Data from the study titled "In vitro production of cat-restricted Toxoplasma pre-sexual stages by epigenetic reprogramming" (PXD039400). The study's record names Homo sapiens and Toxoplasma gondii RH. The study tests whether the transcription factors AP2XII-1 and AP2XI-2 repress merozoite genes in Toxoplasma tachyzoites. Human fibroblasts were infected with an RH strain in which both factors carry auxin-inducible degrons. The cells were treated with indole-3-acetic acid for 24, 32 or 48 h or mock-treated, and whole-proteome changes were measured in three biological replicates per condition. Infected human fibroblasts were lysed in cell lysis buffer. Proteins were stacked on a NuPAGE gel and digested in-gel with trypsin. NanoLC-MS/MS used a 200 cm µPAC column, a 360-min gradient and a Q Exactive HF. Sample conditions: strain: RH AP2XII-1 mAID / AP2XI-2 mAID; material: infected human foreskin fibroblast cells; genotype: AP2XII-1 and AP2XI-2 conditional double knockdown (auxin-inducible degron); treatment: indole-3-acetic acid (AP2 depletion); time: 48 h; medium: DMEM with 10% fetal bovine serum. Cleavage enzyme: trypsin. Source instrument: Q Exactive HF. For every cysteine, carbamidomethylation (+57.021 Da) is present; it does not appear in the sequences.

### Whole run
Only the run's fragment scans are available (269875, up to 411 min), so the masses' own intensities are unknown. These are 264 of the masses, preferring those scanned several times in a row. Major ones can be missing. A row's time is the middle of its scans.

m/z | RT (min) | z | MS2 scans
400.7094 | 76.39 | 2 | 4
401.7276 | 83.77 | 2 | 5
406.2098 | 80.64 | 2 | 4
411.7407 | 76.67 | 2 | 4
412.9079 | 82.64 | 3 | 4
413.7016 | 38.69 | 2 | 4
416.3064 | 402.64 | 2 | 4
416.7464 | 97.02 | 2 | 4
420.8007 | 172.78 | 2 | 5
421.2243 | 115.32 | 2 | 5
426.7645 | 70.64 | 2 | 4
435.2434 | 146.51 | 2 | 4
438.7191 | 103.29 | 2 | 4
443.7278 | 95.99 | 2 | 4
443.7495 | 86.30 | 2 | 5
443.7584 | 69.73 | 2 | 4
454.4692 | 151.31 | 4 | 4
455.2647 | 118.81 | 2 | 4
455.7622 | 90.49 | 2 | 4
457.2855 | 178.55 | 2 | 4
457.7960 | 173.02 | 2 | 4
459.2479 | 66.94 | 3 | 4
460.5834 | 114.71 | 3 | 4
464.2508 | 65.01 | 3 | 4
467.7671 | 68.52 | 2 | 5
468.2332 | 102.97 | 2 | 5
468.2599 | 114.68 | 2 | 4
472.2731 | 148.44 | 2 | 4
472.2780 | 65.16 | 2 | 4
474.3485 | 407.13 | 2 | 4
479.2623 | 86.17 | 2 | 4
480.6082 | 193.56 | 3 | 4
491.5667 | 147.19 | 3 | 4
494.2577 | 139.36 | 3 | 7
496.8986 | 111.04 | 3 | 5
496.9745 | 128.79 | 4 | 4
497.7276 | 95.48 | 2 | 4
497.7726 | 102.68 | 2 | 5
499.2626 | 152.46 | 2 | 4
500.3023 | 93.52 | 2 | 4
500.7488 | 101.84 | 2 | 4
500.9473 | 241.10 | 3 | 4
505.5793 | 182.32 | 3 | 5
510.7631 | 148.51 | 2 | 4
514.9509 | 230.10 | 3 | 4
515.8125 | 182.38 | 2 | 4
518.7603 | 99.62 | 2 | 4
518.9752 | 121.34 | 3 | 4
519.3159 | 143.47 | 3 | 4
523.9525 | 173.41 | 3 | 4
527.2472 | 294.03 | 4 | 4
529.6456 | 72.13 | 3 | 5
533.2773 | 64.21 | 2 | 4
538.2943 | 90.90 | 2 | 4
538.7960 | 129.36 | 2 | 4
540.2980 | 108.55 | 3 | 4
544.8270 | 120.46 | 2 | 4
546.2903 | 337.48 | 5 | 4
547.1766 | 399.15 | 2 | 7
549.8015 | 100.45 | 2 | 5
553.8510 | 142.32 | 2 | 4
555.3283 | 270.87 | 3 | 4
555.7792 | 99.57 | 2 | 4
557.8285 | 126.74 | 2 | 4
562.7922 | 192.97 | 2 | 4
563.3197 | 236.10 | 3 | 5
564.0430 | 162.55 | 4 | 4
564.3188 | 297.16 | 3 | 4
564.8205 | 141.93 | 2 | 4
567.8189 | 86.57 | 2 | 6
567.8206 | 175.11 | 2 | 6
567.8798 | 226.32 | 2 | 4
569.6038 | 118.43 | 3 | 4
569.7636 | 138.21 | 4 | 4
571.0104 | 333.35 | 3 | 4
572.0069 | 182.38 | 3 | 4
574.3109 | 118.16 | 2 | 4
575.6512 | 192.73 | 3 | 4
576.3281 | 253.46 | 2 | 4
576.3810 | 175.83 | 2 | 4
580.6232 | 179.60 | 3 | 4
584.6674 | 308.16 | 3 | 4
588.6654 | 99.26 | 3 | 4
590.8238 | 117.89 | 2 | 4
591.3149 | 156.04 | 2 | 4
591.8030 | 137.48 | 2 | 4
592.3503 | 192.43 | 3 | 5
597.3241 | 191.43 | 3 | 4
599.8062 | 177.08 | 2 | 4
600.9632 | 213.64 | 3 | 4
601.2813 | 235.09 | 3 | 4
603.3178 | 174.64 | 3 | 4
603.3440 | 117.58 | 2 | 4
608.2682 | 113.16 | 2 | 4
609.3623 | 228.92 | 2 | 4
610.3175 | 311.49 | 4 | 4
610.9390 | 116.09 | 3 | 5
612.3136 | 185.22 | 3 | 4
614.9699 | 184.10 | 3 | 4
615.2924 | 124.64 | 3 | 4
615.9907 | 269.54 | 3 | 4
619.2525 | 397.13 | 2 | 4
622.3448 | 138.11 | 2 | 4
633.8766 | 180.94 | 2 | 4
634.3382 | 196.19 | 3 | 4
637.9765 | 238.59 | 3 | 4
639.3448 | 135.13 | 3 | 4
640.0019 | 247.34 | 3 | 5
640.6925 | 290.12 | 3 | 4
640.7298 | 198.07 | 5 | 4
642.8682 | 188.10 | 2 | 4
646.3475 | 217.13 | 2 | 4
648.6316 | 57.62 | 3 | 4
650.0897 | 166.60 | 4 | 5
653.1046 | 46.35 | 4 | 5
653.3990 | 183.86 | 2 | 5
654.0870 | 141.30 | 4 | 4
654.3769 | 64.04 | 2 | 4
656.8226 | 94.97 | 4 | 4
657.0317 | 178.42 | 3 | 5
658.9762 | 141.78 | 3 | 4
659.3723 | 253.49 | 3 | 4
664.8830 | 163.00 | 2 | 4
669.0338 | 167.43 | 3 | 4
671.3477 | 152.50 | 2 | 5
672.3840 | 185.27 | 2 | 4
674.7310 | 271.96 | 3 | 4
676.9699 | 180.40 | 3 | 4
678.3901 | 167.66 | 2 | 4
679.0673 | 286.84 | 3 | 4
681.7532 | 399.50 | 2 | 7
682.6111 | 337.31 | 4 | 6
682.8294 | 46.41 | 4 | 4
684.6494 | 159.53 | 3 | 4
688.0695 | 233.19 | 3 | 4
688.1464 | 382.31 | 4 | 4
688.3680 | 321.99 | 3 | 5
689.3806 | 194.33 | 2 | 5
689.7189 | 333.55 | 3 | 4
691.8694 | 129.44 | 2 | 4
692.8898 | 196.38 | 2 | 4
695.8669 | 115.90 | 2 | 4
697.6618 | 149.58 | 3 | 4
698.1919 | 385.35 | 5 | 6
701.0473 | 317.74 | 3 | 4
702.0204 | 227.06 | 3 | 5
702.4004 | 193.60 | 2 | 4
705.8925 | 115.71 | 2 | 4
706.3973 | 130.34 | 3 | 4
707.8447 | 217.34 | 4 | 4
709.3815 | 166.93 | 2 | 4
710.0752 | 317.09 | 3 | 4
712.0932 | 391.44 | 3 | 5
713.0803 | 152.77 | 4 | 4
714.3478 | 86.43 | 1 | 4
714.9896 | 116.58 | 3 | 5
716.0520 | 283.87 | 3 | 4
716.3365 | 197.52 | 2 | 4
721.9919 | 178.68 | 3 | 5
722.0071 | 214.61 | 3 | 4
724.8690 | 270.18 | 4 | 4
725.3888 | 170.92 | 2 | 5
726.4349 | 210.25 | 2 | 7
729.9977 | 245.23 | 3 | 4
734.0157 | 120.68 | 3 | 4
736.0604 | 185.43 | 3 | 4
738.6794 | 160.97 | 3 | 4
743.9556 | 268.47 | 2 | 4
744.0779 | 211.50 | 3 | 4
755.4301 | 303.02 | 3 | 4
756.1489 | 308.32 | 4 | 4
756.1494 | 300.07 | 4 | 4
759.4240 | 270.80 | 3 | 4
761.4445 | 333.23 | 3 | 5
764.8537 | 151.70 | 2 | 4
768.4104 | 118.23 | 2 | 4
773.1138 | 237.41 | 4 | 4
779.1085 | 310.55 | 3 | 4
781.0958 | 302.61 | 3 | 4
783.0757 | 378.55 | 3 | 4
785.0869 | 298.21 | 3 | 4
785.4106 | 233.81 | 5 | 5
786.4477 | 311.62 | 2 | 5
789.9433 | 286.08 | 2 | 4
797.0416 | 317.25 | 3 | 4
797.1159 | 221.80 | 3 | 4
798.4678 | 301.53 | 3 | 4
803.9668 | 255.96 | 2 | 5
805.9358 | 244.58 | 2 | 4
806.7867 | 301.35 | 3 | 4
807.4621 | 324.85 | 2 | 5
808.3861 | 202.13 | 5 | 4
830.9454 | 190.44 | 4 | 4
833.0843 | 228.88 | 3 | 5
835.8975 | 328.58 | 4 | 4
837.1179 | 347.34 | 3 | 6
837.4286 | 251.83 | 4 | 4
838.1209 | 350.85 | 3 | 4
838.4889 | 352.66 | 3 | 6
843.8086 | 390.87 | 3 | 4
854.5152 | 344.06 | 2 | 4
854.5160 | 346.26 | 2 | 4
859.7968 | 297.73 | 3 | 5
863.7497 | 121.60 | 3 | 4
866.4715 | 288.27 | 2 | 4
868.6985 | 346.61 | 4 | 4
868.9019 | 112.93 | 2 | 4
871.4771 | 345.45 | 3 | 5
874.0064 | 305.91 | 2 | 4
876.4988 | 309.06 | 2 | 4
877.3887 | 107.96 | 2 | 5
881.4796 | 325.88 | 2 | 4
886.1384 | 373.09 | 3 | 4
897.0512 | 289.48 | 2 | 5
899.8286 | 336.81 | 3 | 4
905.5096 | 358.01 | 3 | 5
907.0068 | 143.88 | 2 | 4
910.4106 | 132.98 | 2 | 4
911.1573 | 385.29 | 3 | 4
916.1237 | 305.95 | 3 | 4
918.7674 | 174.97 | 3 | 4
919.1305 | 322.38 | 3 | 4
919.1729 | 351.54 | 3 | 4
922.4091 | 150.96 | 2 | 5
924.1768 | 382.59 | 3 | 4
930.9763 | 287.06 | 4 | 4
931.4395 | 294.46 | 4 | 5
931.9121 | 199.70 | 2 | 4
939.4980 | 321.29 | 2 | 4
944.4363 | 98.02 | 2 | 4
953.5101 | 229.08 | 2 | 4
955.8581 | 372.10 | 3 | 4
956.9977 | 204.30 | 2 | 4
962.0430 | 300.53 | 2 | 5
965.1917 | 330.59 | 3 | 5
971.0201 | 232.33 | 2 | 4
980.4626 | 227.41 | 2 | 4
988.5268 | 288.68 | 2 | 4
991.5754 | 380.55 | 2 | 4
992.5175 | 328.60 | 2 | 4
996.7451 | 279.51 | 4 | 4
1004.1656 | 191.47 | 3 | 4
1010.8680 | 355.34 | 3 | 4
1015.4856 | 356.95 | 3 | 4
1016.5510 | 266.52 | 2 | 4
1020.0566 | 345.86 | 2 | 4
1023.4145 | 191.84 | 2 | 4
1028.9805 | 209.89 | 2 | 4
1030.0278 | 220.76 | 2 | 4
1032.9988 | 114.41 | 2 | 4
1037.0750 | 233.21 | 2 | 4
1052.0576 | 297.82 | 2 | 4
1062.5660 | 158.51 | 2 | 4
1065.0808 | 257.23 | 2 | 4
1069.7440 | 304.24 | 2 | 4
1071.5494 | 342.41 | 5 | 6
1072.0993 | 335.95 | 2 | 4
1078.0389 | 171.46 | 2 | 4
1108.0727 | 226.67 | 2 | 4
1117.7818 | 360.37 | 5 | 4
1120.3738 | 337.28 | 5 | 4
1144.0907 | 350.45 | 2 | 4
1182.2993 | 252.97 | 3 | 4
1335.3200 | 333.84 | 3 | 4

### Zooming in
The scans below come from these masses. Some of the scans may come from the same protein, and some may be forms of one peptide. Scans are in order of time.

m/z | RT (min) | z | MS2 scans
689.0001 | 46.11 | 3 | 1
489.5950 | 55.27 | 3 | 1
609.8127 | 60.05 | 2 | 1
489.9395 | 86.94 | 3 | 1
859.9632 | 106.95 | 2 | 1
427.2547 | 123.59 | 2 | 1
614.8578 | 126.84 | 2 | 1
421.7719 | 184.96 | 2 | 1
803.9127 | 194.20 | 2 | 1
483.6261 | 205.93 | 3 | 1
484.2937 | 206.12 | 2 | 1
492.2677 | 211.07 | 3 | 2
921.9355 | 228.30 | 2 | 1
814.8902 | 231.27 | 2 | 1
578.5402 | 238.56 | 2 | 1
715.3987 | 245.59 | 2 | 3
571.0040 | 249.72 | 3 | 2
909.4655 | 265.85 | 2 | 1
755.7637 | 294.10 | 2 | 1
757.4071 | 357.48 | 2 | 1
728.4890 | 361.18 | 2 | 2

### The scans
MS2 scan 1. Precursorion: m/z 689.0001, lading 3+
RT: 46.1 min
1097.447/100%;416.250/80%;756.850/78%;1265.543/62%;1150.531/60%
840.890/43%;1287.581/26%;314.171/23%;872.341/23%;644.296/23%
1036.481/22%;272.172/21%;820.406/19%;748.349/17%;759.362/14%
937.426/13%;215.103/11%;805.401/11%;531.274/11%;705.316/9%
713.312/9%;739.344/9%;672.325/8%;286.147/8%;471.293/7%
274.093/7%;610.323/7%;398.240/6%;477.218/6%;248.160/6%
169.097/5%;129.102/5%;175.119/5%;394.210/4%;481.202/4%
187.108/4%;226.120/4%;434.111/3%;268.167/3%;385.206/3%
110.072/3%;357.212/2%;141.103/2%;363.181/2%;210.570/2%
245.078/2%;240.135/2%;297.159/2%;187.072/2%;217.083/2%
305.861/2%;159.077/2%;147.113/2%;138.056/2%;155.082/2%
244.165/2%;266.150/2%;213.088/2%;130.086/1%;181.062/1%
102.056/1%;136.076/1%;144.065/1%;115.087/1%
Matched peaks: 147.11 y1+ +K | 248.16 y2+ +T | 416.25 y4+ +PA | 531.27 y5+ +D | 820.41 y8+ +TST | 1036.48 y10+ +SE | 1150.53 y11+ +N | 1287.58 y12+ +H | 644.30 y12++ | 756.85 y14++ +PQ | 840.89 y16++ +PA | 215.10 b2+ +VD | 314.17 b3+ +V | 385.21 b4+ +A | 129.10 y1-H2O+ | 130.09 y1-NH3+ | 398.24 y4-H2O+ | 187.11 a2+ | 357.21 a4+ | 141.10 internal-AP-CO | 169.10 internal-AP | 213.09 internal-DP | 217.08 internal-SE | 226.12 internal-PQ | 240.14 internal-APA | 266.15 internal-PAP | 268.17 internal-VAP | 394.21 internal-PAPQ | 477.22 internal-PQHN | 102.06 immonium E | 110.07 immonium H
Sequence: VDVAPAPQHNSETSTDPATK - 0.99
Source protein: 5'-3' exonuclease, putative (BN1205_102920, B6KFS2, Toxoplasma gondii)

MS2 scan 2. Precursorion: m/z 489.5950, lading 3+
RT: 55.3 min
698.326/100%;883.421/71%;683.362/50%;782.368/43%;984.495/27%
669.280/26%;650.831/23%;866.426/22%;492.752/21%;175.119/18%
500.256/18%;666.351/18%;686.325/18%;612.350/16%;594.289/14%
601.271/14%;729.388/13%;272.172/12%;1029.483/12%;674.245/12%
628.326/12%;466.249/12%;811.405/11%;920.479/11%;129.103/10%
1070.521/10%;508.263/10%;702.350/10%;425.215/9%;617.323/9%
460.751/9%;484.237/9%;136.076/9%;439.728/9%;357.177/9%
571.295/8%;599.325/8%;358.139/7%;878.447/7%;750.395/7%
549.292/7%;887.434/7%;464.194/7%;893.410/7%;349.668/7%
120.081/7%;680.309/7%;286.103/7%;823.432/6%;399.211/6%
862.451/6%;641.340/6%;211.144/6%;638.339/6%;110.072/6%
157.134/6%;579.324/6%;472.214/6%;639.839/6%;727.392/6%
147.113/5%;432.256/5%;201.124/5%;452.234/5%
Matched peaks: 175.12 y1+ +R | 399.21 y3+ +SH | 601.27 y5+ +SD | 698.33 y6+ +P | 349.67 y6++ | 811.41 y7+ +L | 1070.52 y10+ +STA | 201.12 b2+ +VT | 680.31 y6-H2O+ | 357.18 internal-PSTA | 110.07 immonium H
Sequence: VTVPSTALPSDSHR - 0.99
Source protein: Uncharacterized protein (BN1205_025310, B9PHI0, Toxoplasma gondii)

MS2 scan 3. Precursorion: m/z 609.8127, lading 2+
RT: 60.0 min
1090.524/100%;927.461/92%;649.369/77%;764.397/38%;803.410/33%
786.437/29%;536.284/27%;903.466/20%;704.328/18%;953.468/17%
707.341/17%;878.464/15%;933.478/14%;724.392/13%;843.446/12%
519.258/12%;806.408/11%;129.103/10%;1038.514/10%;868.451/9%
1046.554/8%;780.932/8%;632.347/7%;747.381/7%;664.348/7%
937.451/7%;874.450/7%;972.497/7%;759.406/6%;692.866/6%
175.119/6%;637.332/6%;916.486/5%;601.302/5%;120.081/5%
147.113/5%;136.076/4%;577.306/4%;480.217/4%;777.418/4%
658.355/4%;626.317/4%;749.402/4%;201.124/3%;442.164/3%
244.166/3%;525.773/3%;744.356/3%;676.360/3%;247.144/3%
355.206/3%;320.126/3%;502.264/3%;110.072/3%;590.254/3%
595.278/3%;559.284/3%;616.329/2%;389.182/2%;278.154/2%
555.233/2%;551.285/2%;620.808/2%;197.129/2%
Matched peaks: 175.12 y1+ +R | 536.28 y4+ +PTY | 649.37 y5+ +I | 764.40 y6+ +D | 927.46 y7+ +Y | 1090.52 y8+ +Y | 519.26 y4-NH3+ | 632.35 y5-NH3+ | 601.30 parent-NH3++ | 442.16 internal-YYD | 136.08 immonium Y
Sequence: KYYDIPTYR - 0.99
Source protein: Uncharacterized protein (BN1205_049300, A0A0F7UVK0, Toxoplasma gondii)

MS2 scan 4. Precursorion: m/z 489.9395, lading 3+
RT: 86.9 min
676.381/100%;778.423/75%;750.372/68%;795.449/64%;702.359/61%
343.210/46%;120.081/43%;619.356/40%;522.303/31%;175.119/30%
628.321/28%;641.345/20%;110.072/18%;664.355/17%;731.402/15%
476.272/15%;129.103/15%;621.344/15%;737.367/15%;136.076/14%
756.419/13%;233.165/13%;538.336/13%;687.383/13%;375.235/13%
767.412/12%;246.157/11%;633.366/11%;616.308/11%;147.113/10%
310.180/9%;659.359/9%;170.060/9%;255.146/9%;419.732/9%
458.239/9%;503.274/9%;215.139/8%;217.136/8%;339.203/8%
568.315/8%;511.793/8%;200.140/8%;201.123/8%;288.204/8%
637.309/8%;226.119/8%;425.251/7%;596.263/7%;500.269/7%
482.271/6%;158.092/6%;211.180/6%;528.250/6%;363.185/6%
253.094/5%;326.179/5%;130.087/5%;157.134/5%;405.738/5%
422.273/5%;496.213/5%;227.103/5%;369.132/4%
Matched peaks: 175.12 y1+ +R | 246.16 y2+ +A | 343.21 y3+ +P | 458.24 y4+ +D | 702.36 y6+ +PF | 200.14 b2+ +KA | 425.25 b4+ +PQ | 538.34 b5+ +L | 158.09 y1-NH3+ | 339.20 internal-PQL | 528.25 internal-PFDPA | 120.08 immonium F
Sequence: KAPQLVEPFDPAR - 0.99
Source protein: 5'-3' exonuclease, putative (BN1205_102920, B6KFS2, Toxoplasma gondii)
Probable second peptide in the scan: FLEECHDDKTGPFSLR/4 at m/z 488.48, with 288.20 y2+ | 375.24 y3+ | 522.30 y4+ | 619.36 y5+ | 676.38 y6+

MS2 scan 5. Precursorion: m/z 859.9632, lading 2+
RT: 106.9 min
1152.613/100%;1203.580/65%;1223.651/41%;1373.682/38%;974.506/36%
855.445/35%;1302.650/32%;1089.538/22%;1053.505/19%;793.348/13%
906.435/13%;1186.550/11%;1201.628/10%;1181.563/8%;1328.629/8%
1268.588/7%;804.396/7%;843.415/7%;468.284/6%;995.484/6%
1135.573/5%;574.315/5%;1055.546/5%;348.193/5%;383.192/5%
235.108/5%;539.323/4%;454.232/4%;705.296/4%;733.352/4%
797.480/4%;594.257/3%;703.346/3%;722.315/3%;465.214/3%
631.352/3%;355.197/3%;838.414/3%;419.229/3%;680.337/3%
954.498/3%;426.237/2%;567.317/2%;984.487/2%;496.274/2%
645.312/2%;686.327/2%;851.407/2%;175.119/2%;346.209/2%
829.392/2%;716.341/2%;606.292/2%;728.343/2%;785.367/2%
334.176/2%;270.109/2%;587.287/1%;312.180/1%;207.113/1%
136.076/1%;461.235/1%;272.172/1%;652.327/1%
Matched peaks: 175.12 y1+ +R | 645.31 y7+ | 855.45 y9+ +PL | 954.50 y10+ +V | 1055.55 y11+ +T | 1152.61 y12+ +P | 1223.65 y13+ +A | 383.19 b4+ | 496.27 b5+ +I | 567.32 b6+ +A | 838.41 y9-NH3+ | 1135.57 y12-NH3+ | 355.20 a4+ | 468.28 a5+ | 539.32 a6+ | 270.11 internal-PDG | 454.23 internal-PDGIA
Sequence: LPDGIAPTVPLGGQGGNR - 0.90
Source protein: 5'-3' exonuclease, putative (BN1205_102920, B6KFS2, Toxoplasma gondii)
Probable second peptide in the scan: YAIAVNDLGTEYVHR/2 at m/z 860.94, with 235.11 b2+ | 312.18 y2+ | 348.19 b3+ | 419.23 b4+ | 804.40 y6+ | 974.51 y8+ | 1089.54 y9+ | 1203.58 y10+ | 1302.65 y11+ | 1373.68 y12+

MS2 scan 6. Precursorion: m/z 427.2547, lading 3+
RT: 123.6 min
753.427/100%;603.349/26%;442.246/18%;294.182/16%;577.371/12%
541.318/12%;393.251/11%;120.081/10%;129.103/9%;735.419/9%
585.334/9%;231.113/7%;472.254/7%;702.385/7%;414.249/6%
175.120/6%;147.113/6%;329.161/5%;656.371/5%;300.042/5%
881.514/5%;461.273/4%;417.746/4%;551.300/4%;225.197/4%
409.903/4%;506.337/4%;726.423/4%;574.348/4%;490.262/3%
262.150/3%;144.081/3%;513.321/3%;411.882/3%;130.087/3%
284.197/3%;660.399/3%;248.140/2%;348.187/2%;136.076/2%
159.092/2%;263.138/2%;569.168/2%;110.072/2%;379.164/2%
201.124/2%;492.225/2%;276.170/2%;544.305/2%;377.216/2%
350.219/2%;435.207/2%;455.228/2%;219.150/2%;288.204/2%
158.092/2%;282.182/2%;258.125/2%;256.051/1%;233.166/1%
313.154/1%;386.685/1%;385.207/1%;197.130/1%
Matched peaks: no assignments
Sequence: none found

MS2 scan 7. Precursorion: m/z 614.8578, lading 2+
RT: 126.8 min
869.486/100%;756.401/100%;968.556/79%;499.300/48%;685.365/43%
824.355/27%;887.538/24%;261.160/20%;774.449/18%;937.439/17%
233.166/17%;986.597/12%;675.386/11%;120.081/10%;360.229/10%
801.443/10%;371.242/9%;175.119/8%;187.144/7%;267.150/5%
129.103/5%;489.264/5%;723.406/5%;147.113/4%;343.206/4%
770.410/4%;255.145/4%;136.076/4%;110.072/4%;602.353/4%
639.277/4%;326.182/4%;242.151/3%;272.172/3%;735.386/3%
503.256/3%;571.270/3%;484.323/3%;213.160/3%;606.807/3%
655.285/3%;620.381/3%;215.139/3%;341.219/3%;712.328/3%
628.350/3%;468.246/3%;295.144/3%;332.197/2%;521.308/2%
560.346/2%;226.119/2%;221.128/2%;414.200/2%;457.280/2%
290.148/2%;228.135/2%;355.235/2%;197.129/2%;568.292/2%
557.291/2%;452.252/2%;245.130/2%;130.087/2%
Matched peaks: 175.12 y1+ +R | 272.17 y2+ +P | 343.21 y3+ +A | 499.30 y5+ +GV | 685.37 y7+ +AD | 756.40 y8+ +A | 869.49 y9+ +L | 968.56 y10+ +V | 261.16 b2+ +FL | 360.23 b3+ +V | 255.15 y2-NH3+ | 326.18 y3-NH3+ | 233.17 a2+ | 213.16 internal-LV | 228.14 internal-GVA | 355.24 internal-VLAA | 120.08 immonium F
Sequence: FLVLAADGVAPR - 0.99
Source protein: 5'-3' exonuclease, putative (BN1205_102920, B6KFS2, Toxoplasma gondii)

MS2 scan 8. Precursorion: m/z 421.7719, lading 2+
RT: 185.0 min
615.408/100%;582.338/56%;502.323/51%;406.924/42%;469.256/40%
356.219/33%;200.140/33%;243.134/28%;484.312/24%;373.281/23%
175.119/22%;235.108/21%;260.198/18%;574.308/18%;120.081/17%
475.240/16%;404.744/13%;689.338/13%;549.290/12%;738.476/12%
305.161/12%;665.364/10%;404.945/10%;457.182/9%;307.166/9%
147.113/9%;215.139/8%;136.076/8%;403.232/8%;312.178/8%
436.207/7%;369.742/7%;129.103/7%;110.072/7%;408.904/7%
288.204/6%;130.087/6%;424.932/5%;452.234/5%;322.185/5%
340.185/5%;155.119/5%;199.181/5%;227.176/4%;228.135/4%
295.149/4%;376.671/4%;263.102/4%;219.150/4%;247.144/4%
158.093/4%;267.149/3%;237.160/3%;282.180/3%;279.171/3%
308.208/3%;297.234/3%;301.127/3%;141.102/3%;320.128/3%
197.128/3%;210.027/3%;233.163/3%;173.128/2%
Matched peaks: 147.11 y1+ +K | 260.20 y2+ +L | 373.28 y3+ +L | 502.32 y4+ +E | 615.41 y5+ +L | 308.21 y5++ | 228.14 b2+ +NL | 129.10 y1-H2O+ | 130.09 y1-NH3+ | 484.31 y4-H2O+ | 200.14 a2+ | 356.22 internal-LLE
Sequence: NLLELLK - 0.95
Source protein: 5'-3' exonuclease, putative (BN1205_102920, B6KFS2, Toxoplasma gondii)

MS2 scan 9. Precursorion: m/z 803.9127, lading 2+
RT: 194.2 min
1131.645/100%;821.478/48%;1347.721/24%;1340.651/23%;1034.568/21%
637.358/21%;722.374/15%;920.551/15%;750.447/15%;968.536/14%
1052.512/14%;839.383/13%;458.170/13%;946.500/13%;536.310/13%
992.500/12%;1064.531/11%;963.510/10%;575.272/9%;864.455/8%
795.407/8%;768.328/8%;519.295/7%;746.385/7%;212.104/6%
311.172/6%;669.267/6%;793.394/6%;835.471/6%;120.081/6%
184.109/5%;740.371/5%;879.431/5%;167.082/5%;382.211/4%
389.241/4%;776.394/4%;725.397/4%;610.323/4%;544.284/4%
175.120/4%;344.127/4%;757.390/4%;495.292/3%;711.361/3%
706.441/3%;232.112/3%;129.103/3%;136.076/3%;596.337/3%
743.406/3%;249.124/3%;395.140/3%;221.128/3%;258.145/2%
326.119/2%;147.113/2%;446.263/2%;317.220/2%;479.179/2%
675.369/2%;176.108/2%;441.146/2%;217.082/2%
Matched peaks: 147.11 y1+ +K | 389.24 y3+ +LE | 536.31 y4+ +F | 637.36 y5+ +T | 750.45 y6+ +L | 821.48 y7+ +A | 920.55 y8+ +V | 1131.65 y10+ +PN | 1347.72 y12+ +TD | 129.10 y1-H2O+ | 258.15 y2-H2O+ | 344.13 b3-NH3+ | 458.17 b4-H2O+ | 669.27 b6-H2O+ | 839.38 b8-H2O+ | 232.11 a2+ | 795.41 parent-NH3++ | 184.11 internal-PN-CO | 212.10 internal-PN | 217.08 internal-TD | 221.13 internal-TF-CO | 249.12 internal-TF | 311.17 internal-PNV | 382.21 internal-PNVA | 495.29 internal-PNVAL | 120.08 immonium F
Sequence: QMTDPNVALTFLEK - 0.99
Source protein: 26S proteasome non-ATPase regulatory subunit 13 (PSMD13, Q9UNM6, Homo sapiens)

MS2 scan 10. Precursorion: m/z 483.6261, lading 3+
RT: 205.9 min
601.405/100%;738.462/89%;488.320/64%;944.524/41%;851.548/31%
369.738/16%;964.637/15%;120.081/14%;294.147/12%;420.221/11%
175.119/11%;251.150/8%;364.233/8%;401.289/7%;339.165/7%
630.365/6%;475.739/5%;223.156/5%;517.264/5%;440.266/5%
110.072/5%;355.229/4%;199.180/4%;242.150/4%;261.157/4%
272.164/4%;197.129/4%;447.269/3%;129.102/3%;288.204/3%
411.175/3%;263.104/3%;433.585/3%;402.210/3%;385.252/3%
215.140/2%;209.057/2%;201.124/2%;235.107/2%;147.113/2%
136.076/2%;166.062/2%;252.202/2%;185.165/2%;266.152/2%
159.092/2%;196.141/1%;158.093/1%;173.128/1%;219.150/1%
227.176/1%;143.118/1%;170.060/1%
Matched peaks: 175.12 y1+ +R | 288.20 y2+ +L | 401.29 y3+ +L | 488.32 y4+ +S | 601.41 y5+ +I | 738.46 y6+ +H | 369.74 y6++ | 851.55 y7+ +L | 964.64 y8+ +L | 158.09 y1-NH3+ | 339.17 b3-H2O+ | 944.52 b8-NH3+ | 173.13 internal-IS-CO | 199.18 internal-LL-CO | 201.12 internal-IS | 223.16 internal-LH-CO | 227.18 internal-LL | 242.15 internal-LQ | 251.15 internal-LH | 364.23 internal-LLH | 110.07 immonium H
Sequence: ENLQLLHISLLR - 0.99
Source protein: 5'-3' exonuclease, putative (BN1205_102920, B6KFS2, Toxoplasma gondii)

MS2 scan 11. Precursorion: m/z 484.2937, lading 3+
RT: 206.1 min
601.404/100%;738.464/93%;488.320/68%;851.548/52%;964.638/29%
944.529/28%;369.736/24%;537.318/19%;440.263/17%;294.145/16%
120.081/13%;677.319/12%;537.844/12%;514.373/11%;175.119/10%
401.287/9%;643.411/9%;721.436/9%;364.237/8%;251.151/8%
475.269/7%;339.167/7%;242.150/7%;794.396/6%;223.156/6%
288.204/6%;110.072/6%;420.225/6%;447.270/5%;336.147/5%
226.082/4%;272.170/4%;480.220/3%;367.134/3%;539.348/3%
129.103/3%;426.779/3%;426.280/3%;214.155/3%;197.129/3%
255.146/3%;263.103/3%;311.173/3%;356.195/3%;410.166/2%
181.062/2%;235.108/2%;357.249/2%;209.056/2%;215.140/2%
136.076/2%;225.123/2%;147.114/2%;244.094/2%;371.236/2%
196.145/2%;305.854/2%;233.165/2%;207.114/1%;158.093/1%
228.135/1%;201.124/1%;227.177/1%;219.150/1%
Matched peaks: 175.12 y1+ +R | 288.20 y2+ +L | 401.29 y3+ +L | 488.32 y4+ +S | 601.40 y5+ +I | 738.46 y6+ +H | 369.74 y6++ | 851.55 y7+ +L | 426.28 y7++ | 964.64 y8+ +L | 244.09 b2+ +EN | 158.09 y1-NH3+ | 721.44 y6-NH3+ | 537.84 y9-H2O++ | 226.08 b2-H2O+ | 339.17 b3-H2O+ | 944.53 b8-NH3+ | 201.12 internal-IS | 214.16 internal-LQ-CO | 223.16 internal-LH-CO | 227.18 internal-LL | 228.14 internal-NL | 242.15 internal-LQ | 251.15 internal-LH | 356.20 internal-NLQ | 364.24 internal-LLH | 110.07 immonium H | 426.78 y7++ iso1
Sequence: ENLQLLHISLLR as its M+2 isotope - 0.99
Source protein: 5'-3' exonuclease, putative (BN1205_102920, B6KFS2, Toxoplasma gondii)

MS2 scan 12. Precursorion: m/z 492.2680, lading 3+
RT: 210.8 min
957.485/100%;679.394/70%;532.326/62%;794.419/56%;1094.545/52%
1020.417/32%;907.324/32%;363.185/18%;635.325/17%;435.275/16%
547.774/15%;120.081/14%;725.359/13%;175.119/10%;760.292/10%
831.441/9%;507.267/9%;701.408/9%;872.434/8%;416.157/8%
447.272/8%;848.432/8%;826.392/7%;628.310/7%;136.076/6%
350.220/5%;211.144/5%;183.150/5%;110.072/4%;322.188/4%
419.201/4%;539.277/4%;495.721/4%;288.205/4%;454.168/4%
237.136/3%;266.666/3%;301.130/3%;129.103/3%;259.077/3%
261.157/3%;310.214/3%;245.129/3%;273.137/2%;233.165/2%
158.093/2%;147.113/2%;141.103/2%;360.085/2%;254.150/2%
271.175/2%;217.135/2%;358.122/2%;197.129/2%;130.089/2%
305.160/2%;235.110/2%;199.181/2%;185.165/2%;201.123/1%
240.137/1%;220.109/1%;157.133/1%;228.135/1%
Matched peaks: 175.12 y1+ +R | 288.21 y2+ +L | 435.28 y3+ +F | 532.33 y4+ +P | 266.67 y4++ | 679.39 y5+ +F | 794.42 y6+ +D | 957.49 y7+ +Y | 1094.55 y8+ +H | 547.77 y8++ | 158.09 y1-NH3+ | 271.18 y2-NH3+ | 141.10 a2+ | 183.15 internal-PL-CO | 211.14 internal-PL | 217.14 internal-FP-CO | 237.14 internal-VH | 245.13 internal-FP | 273.14 internal-HY-CO | 301.13 internal-HY | 310.21 internal-PLV | 350.22 internal-LVH | 416.16 internal-HYD | 447.27 internal-PLVH | 725.36 internal-PLVHYD | 110.07 immonium H | 120.08 immonium F | 136.08 immonium Y
Sequence: APLVHYDFPFLR - 0.99
Source protein: 5'-3' exonuclease, putative (BN1205_102920, B6KFS2, Toxoplasma gondii)

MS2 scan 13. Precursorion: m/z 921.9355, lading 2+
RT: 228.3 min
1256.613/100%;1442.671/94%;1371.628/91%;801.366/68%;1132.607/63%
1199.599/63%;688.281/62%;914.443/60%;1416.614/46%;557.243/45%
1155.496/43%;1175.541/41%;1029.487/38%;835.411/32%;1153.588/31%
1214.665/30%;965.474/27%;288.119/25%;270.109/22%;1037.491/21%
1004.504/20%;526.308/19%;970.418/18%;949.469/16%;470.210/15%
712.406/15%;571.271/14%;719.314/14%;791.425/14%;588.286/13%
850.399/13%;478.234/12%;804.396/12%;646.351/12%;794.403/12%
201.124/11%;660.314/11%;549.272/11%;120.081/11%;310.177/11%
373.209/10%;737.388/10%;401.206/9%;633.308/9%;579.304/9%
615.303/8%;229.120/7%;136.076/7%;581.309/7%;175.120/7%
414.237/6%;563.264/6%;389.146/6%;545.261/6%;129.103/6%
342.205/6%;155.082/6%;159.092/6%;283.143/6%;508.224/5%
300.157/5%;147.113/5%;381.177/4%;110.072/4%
Matched peaks: 147.11 y1+ +K | 310.18 y2+ +Y | 470.21 y3+ +C | 557.24 y4+ +S | 688.28 y5+ +M | 801.37 y6+ +L | 914.44 y7+ +L | 1029.49 y8+ +D | 1199.60 y10+ +GL | 1256.61 y11+ +G | 1371.63 y12+ +D | 1442.67 y13+ +A | 288.12 b3+ +ATD | 401.21 b4+ +I | 129.10 y1-H2O+ | 563.26 y9-NH3++ | 155.08 b2-H2O+ | 270.11 b3-H2O+ | 373.21 a4+ | 201.12 internal-DI-CO | 229.12 internal-DI | 300.16 internal-DIA | 342.21 internal-LDL | 136.08 immonium Y
Sequence: ATDIADGGLDLLMSCYK - 0.99
Source protein: 5'-3' exonuclease, putative (BN1205_102920, B6KFS2, Toxoplasma gondii)

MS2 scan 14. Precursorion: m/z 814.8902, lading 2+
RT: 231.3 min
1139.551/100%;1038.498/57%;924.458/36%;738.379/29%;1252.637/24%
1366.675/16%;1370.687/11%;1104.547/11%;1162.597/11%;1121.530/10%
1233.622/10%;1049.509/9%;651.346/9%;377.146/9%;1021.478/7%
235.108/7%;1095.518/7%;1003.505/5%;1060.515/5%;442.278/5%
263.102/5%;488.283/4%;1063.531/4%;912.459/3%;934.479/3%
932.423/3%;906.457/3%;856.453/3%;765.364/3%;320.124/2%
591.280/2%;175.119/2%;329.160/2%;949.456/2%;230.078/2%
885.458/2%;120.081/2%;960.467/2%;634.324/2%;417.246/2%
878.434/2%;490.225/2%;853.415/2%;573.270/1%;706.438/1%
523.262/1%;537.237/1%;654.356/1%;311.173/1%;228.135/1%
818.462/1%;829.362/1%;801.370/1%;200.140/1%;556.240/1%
Matched peaks: 175.12 y1+ +R | 417.25 y3+ +LE | 488.28 y4+ +A | 651.35 y5+ +Y | 738.38 y6+ +S | 924.46 y7+ +W | 1038.50 y8+ +N | 1139.55 y9+ +T | 1252.64 y10+ +L | 1366.68 y11+ +N | 263.10 b2+ +DF | 377.15 b3+ +N | 490.23 b4+ +L | 591.28 b5+ +T | 634.32 y5-NH3+ | 1021.48 y8-NH3+ | 1121.53 y9-H2O+ | 573.27 b5-H2O+ | 235.11 a2+ | 200.14 internal-NL-CO | 228.14 internal-NL | 120.08 immonium F
Sequence: DFNLTNWSYALER - 0.99
Source protein: Uncharacterized protein (BN1205_049300, A0A0F7UVK0, Toxoplasma gondii)

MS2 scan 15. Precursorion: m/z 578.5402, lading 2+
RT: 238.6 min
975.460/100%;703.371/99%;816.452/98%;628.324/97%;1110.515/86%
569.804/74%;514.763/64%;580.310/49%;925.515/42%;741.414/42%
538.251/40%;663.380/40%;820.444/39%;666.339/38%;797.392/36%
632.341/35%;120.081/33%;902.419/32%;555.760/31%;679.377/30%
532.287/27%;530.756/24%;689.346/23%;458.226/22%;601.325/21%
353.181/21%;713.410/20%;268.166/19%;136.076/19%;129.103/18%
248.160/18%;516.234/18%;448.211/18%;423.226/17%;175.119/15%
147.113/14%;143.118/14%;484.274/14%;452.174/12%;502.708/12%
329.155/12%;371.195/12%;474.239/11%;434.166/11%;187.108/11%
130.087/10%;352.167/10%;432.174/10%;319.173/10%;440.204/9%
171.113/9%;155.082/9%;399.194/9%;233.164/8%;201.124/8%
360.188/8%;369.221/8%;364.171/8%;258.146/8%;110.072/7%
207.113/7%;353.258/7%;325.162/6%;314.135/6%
Matched peaks: no assignments
Sequence: no peptide assigned

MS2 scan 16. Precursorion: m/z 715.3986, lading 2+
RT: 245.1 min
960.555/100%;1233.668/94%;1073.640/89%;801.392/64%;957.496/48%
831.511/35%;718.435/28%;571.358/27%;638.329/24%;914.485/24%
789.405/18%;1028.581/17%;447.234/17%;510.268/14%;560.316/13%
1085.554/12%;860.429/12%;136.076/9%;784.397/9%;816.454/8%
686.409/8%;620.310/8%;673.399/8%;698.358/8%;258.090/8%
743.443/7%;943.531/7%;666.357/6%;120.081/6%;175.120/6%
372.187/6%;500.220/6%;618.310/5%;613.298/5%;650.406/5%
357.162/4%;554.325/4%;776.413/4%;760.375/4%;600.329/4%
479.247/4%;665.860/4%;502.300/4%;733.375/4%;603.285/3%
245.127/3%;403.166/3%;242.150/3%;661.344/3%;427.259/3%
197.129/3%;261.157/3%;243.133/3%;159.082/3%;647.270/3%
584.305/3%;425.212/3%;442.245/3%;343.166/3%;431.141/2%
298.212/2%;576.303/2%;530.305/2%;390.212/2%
Matched peaks: 175.12 y1+ +R | 571.36 y5+ | 831.51 y7+ +LF | 960.56 y8+ +E | 1073.64 y9+ +I | 1233.67 y10+ +C | 665.86 y11++ +P | 197.13 b2+ +VP | 357.16 b3+ +C | 245.13 y2-NH3+ | 943.53 y8-NH3+ | 243.13 internal-IE | 258.09 internal-PC | 403.17 internal-CIE | 500.22 internal-PCIE | 760.38 internal-PCIELF | 120.08 immonium F
Sequence: VPCIELFPLVSR - 0.99
Source protein: 5'-3' exonuclease, putative (BN1205_102920, B6KFS2, Toxoplasma gondii)

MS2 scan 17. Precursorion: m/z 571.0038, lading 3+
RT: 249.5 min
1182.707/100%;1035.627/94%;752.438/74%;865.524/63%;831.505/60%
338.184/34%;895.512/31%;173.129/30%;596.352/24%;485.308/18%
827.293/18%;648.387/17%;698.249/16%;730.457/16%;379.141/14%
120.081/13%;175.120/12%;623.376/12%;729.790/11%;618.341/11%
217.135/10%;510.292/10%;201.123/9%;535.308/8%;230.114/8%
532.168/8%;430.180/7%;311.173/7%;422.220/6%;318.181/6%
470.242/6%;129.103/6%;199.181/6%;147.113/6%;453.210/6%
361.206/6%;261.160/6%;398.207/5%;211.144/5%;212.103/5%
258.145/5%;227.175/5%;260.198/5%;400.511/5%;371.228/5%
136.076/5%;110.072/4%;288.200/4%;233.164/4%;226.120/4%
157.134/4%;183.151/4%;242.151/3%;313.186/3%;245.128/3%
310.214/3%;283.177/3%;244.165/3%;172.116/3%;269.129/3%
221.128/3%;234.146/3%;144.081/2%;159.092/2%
Matched peaks: 147.11 y1+ +K | 596.35 y5+ | 752.44 y7+ +GV | 865.52 y8+ +I | 1035.63 y10+ +GL | 1182.71 y11+ +F | 201.12 b2+ +SL | 258.15 b3+ +G | 129.10 y1-H2O+ | 311.17 b4-H2O+ | 173.13 a2+ | 199.18 internal-LI-CO | 212.10 internal-GAT-H2O | 227.18 internal-LI | 230.11 internal-GAT | 242.15 internal-QL | 313.19 internal-QLA | 318.18 internal-FGL | 110.07 immonium H | 120.08 immonium F
Sequence: SLGATVFGLIGVHQLAK - 0.99
Source protein: Uncharacterized protein (BN1205_049300, A0A0F7UVK0, Toxoplasma gondii)

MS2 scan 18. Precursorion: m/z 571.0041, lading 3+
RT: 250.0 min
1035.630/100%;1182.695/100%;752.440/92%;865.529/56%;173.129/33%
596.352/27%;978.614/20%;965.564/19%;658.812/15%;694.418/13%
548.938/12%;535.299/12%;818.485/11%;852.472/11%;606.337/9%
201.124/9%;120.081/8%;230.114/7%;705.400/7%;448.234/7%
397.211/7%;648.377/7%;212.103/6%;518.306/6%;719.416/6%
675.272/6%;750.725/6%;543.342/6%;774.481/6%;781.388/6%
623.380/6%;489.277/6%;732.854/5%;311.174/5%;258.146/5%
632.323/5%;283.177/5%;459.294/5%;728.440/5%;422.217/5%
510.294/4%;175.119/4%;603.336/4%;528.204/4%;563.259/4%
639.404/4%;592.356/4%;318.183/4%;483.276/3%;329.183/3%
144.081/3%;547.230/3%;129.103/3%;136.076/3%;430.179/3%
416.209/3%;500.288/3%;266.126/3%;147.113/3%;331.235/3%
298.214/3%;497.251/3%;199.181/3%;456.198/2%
The same precursor as scan 17. Recurring here: scan 17's b2+, b3+, y1+, y5+, y7+, y8+, y10+ and y11+.
Matched peaks: 147.11 y1+ +K | 331.24 y3+ +LA | 459.29 y4+ +Q | 596.35 y5+ +H | 752.44 y7+ +GV | 865.53 y8+ +I | 978.61 y9+ +L | 1035.63 y10+ +G | 1182.70 y11+ +F | 201.12 b2+ +SL | 258.15 b3+ +G | 329.18 b4+ +A | 129.10 y1-H2O+ | 311.17 b4-H2O+ | 173.13 a2+ | 212.10 internal-GAT-H2O | 230.11 internal-GAT | 266.13 internal-HQ | 318.18 internal-FGL | 422.22 internal-GVHQ | 120.08 immonium F
Sequence: SLGATVFGLIGVHQLAK - 0.99
Source protein: Uncharacterized protein (BN1205_049300, A0A0F7UVK0, Toxoplasma gondii)

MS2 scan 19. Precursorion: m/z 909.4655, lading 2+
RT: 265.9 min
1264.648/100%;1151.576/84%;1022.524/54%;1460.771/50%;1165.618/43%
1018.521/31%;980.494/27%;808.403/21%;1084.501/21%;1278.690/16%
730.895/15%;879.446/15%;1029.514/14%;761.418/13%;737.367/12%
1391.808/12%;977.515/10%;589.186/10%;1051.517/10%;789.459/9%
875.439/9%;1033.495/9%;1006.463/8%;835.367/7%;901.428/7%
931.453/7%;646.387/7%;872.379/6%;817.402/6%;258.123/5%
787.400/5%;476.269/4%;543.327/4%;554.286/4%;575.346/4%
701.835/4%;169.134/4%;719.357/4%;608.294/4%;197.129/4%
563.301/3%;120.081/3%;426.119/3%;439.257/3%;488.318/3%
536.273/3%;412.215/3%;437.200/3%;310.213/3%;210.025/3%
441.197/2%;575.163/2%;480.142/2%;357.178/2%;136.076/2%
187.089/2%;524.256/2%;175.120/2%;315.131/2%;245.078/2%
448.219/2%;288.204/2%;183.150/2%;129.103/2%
Matched peaks: 175.12 y1+ +R | 288.20 y2+ +L | 488.32 y4+ +SL | 575.35 y5+ +S | 646.39 y6+ +A | 761.42 y7+ +D | 1022.52 y9+ +NF | 1151.58 y10+ +E | 1264.65 y11+ +L | 1460.77 y13+ +PV | 730.90 y13++ | 245.08 b2+ +ED | 554.29 b5+ +LPV | 437.20 b4-H2O+ | 536.27 b5-H2O+ | 169.13 internal-PV-CO | 197.13 internal-PV | 310.21 internal-LPV | 357.18 internal-LEN | 439.26 internal-PVLE | 120.08 immonium F
Sequence: EDLPVLENFDASSLLR - 0.90
Source protein: 5'-3' exonuclease, putative (BN1205_102920, B6KFS2, Toxoplasma gondii)

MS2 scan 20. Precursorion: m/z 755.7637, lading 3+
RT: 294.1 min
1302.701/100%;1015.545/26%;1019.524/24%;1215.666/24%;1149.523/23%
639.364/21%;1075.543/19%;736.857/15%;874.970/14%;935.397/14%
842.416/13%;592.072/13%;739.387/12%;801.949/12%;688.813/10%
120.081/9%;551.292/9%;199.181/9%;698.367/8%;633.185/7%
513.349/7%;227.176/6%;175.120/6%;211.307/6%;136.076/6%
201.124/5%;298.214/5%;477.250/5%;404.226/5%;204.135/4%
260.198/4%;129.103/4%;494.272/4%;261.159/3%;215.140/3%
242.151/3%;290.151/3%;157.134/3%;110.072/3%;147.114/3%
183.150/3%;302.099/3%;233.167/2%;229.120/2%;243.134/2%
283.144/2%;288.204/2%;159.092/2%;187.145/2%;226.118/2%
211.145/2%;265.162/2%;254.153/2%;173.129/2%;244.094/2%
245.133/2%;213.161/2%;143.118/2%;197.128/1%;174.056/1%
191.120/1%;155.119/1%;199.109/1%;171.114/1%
Matched peaks: 147.11 y1+ +K | 204.14 y2+ +G | 1015.55 y10+ | 1215.67 y12+ +TV | 1302.70 y13+ +S | 874.97 y17++ | 227.18 b2+ +II | 298.21 b3+ +A | 129.10 y1-H2O+ | 199.18 a2+ | 290.15 internal-AAF | 120.08 immonium F
Sequence: IIAAFFSLVSTVSRPSGVVEGK as its M+1 isotope - 0.90
Source protein: 5'-3' exonuclease, putative (BN1205_102920, B6KFS2, Toxoplasma gondii)

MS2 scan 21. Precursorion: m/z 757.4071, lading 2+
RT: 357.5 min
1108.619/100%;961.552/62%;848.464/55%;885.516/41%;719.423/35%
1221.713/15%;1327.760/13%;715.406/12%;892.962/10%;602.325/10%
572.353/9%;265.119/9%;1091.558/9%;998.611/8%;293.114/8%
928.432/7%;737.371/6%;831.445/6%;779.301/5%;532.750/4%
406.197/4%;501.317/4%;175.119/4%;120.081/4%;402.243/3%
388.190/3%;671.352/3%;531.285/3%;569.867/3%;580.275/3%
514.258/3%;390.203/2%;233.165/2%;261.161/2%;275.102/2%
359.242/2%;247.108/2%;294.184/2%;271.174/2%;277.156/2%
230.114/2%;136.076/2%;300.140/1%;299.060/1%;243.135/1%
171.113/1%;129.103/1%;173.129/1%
Matched peaks: 175.12 y1+ +R | 359.24 y3+ +AL | 501.32 y5+ +AA | 572.35 y6+ +A | 719.42 y7+ +F | 848.46 y8+ +E | 961.55 y9+ +L | 1108.62 y10+ +F | 1221.71 y11+ +L | 293.11 b2+ +EY | 406.20 b3+ +L | 271.17 y2-NH3+ | 831.45 y8-NH3+ | 275.10 b2-H2O+ | 388.19 b3-H2O+ | 265.12 a2+ | 233.17 internal-LF-CO | 243.14 internal-LE | 261.16 internal-LF | 277.16 internal-YL | 390.20 internal-FLE | 120.08 immonium F | 136.08 immonium Y
Sequence: EYLFLEFAAAALR - 0.99
Source protein: 5'-3' exonuclease, putative (BN1205_102920, B6KFS2, Toxoplasma gondii)

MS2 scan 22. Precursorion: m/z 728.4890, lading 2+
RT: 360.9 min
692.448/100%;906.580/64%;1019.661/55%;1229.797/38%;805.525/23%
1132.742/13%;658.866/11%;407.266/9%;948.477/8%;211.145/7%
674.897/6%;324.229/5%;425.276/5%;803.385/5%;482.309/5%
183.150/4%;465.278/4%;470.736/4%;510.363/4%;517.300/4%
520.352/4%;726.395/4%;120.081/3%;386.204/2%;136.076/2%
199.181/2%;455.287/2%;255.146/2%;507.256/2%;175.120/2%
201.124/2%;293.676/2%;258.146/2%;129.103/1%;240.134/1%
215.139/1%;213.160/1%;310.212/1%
Matched peaks: 175.12 y1+ +R | 482.31 y4+ +PLP | 692.45 y6+ +PI | 805.53 y7+ +L | 906.58 y8+ +T | 1019.66 y9+ +L | 1132.74 y10+ +L | 1229.80 y11+ +P | 324.23 b3+ +LLP | 255.15 y2-NH3+ | 465.28 y4-NH3+ | 199.18 a2+ | 183.15 internal-LP-CO | 211.15 internal-LP | 215.14 internal-LT | 425.28 internal-PLLT
Sequence: LLPLLTLPIPLPR - 0.99
Source protein: 5'-3' exonuclease, putative (BN1205_102920, B6KFS2, Toxoplasma gondii)

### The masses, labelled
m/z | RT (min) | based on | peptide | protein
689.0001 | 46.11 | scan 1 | VDVAPAPQHNSETSTDPATK | 5'-3' exonuclease, putative (B6KFS2)
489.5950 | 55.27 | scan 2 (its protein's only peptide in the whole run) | VTVPSTALPSDSHR | Uncharacterized protein (B9PHI0) (rests on one peptide)
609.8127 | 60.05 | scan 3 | KYYDIPTYR | Uncharacterized protein (A0A0F7UVK0)
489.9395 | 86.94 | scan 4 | KAPQLVEPFDPAR | 5'-3' exonuclease, putative (B6KFS2)
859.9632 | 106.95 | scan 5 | LPDGIAPTVPLGGQGGNR | 5'-3' exonuclease, putative (B6KFS2)
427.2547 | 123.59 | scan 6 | no label | -
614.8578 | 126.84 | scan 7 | FLVLAADGVAPR | 5'-3' exonuclease, putative (B6KFS2)
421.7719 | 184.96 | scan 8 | NLLELLK | 5'-3' exonuclease, putative (B6KFS2)
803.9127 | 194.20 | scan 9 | QMTDPNVALTFLEK | PSMD13
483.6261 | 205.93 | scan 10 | ENLQLLHISLLR | 5'-3' exonuclease, putative (B6KFS2)
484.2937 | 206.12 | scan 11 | ENLQLLHISLLR as its M+2 isotope | 5'-3' exonuclease, putative (B6KFS2)
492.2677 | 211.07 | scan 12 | APLVHYDFPFLR | 5'-3' exonuclease, putative (B6KFS2)
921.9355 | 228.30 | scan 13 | ATDIADGGLDLLMSCYK | 5'-3' exonuclease, putative (B6KFS2)
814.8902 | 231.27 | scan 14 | DFNLTNWSYALER | Uncharacterized protein (A0A0F7UVK0)
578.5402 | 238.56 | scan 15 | no label | -
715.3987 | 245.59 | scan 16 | VPCIELFPLVSR | 5'-3' exonuclease, putative (B6KFS2)
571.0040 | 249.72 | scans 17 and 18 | SLGATVFGLIGVHQLAK | Uncharacterized protein (A0A0F7UVK0)
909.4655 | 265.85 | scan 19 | EDLPVLENFDASSLLR | 5'-3' exonuclease, putative (B6KFS2)
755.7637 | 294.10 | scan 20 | IIAAFFSLVSTVSRPSGVVEGK as its M+1 isotope | 5'-3' exonuclease, putative (B6KFS2)
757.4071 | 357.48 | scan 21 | EYLFLEFAAAALR | 5'-3' exonuclease, putative (B6KFS2)
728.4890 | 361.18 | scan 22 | LLPLLTLPIPLPR | 5'-3' exonuclease, putative (B6KFS2)

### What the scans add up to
- Scans 1, 4, 5, 7, 8, 10, 11, 12, 13, 16, 19, 20, 21 and 22: 13 peptides of 5'-3' exonuclease, putative (BN1205_102920, B6KFS2, Toxoplasma gondii). These scans cover residues 79-90, 265-289, 357-373, 856-868, 876-887, 1067-1079, 1422-1437, 1448-1469, 1590-1601, 1777-1794, 1867-1886 and 1925-1931 of its 2042 residues.
- Scans 3, 14, 17 and 18: 3 peptides of Uncharacterized protein (BN1205_049300, A0A0F7UVK0, Toxoplasma gondii). These scans cover residues 88-126 of its 147 residues.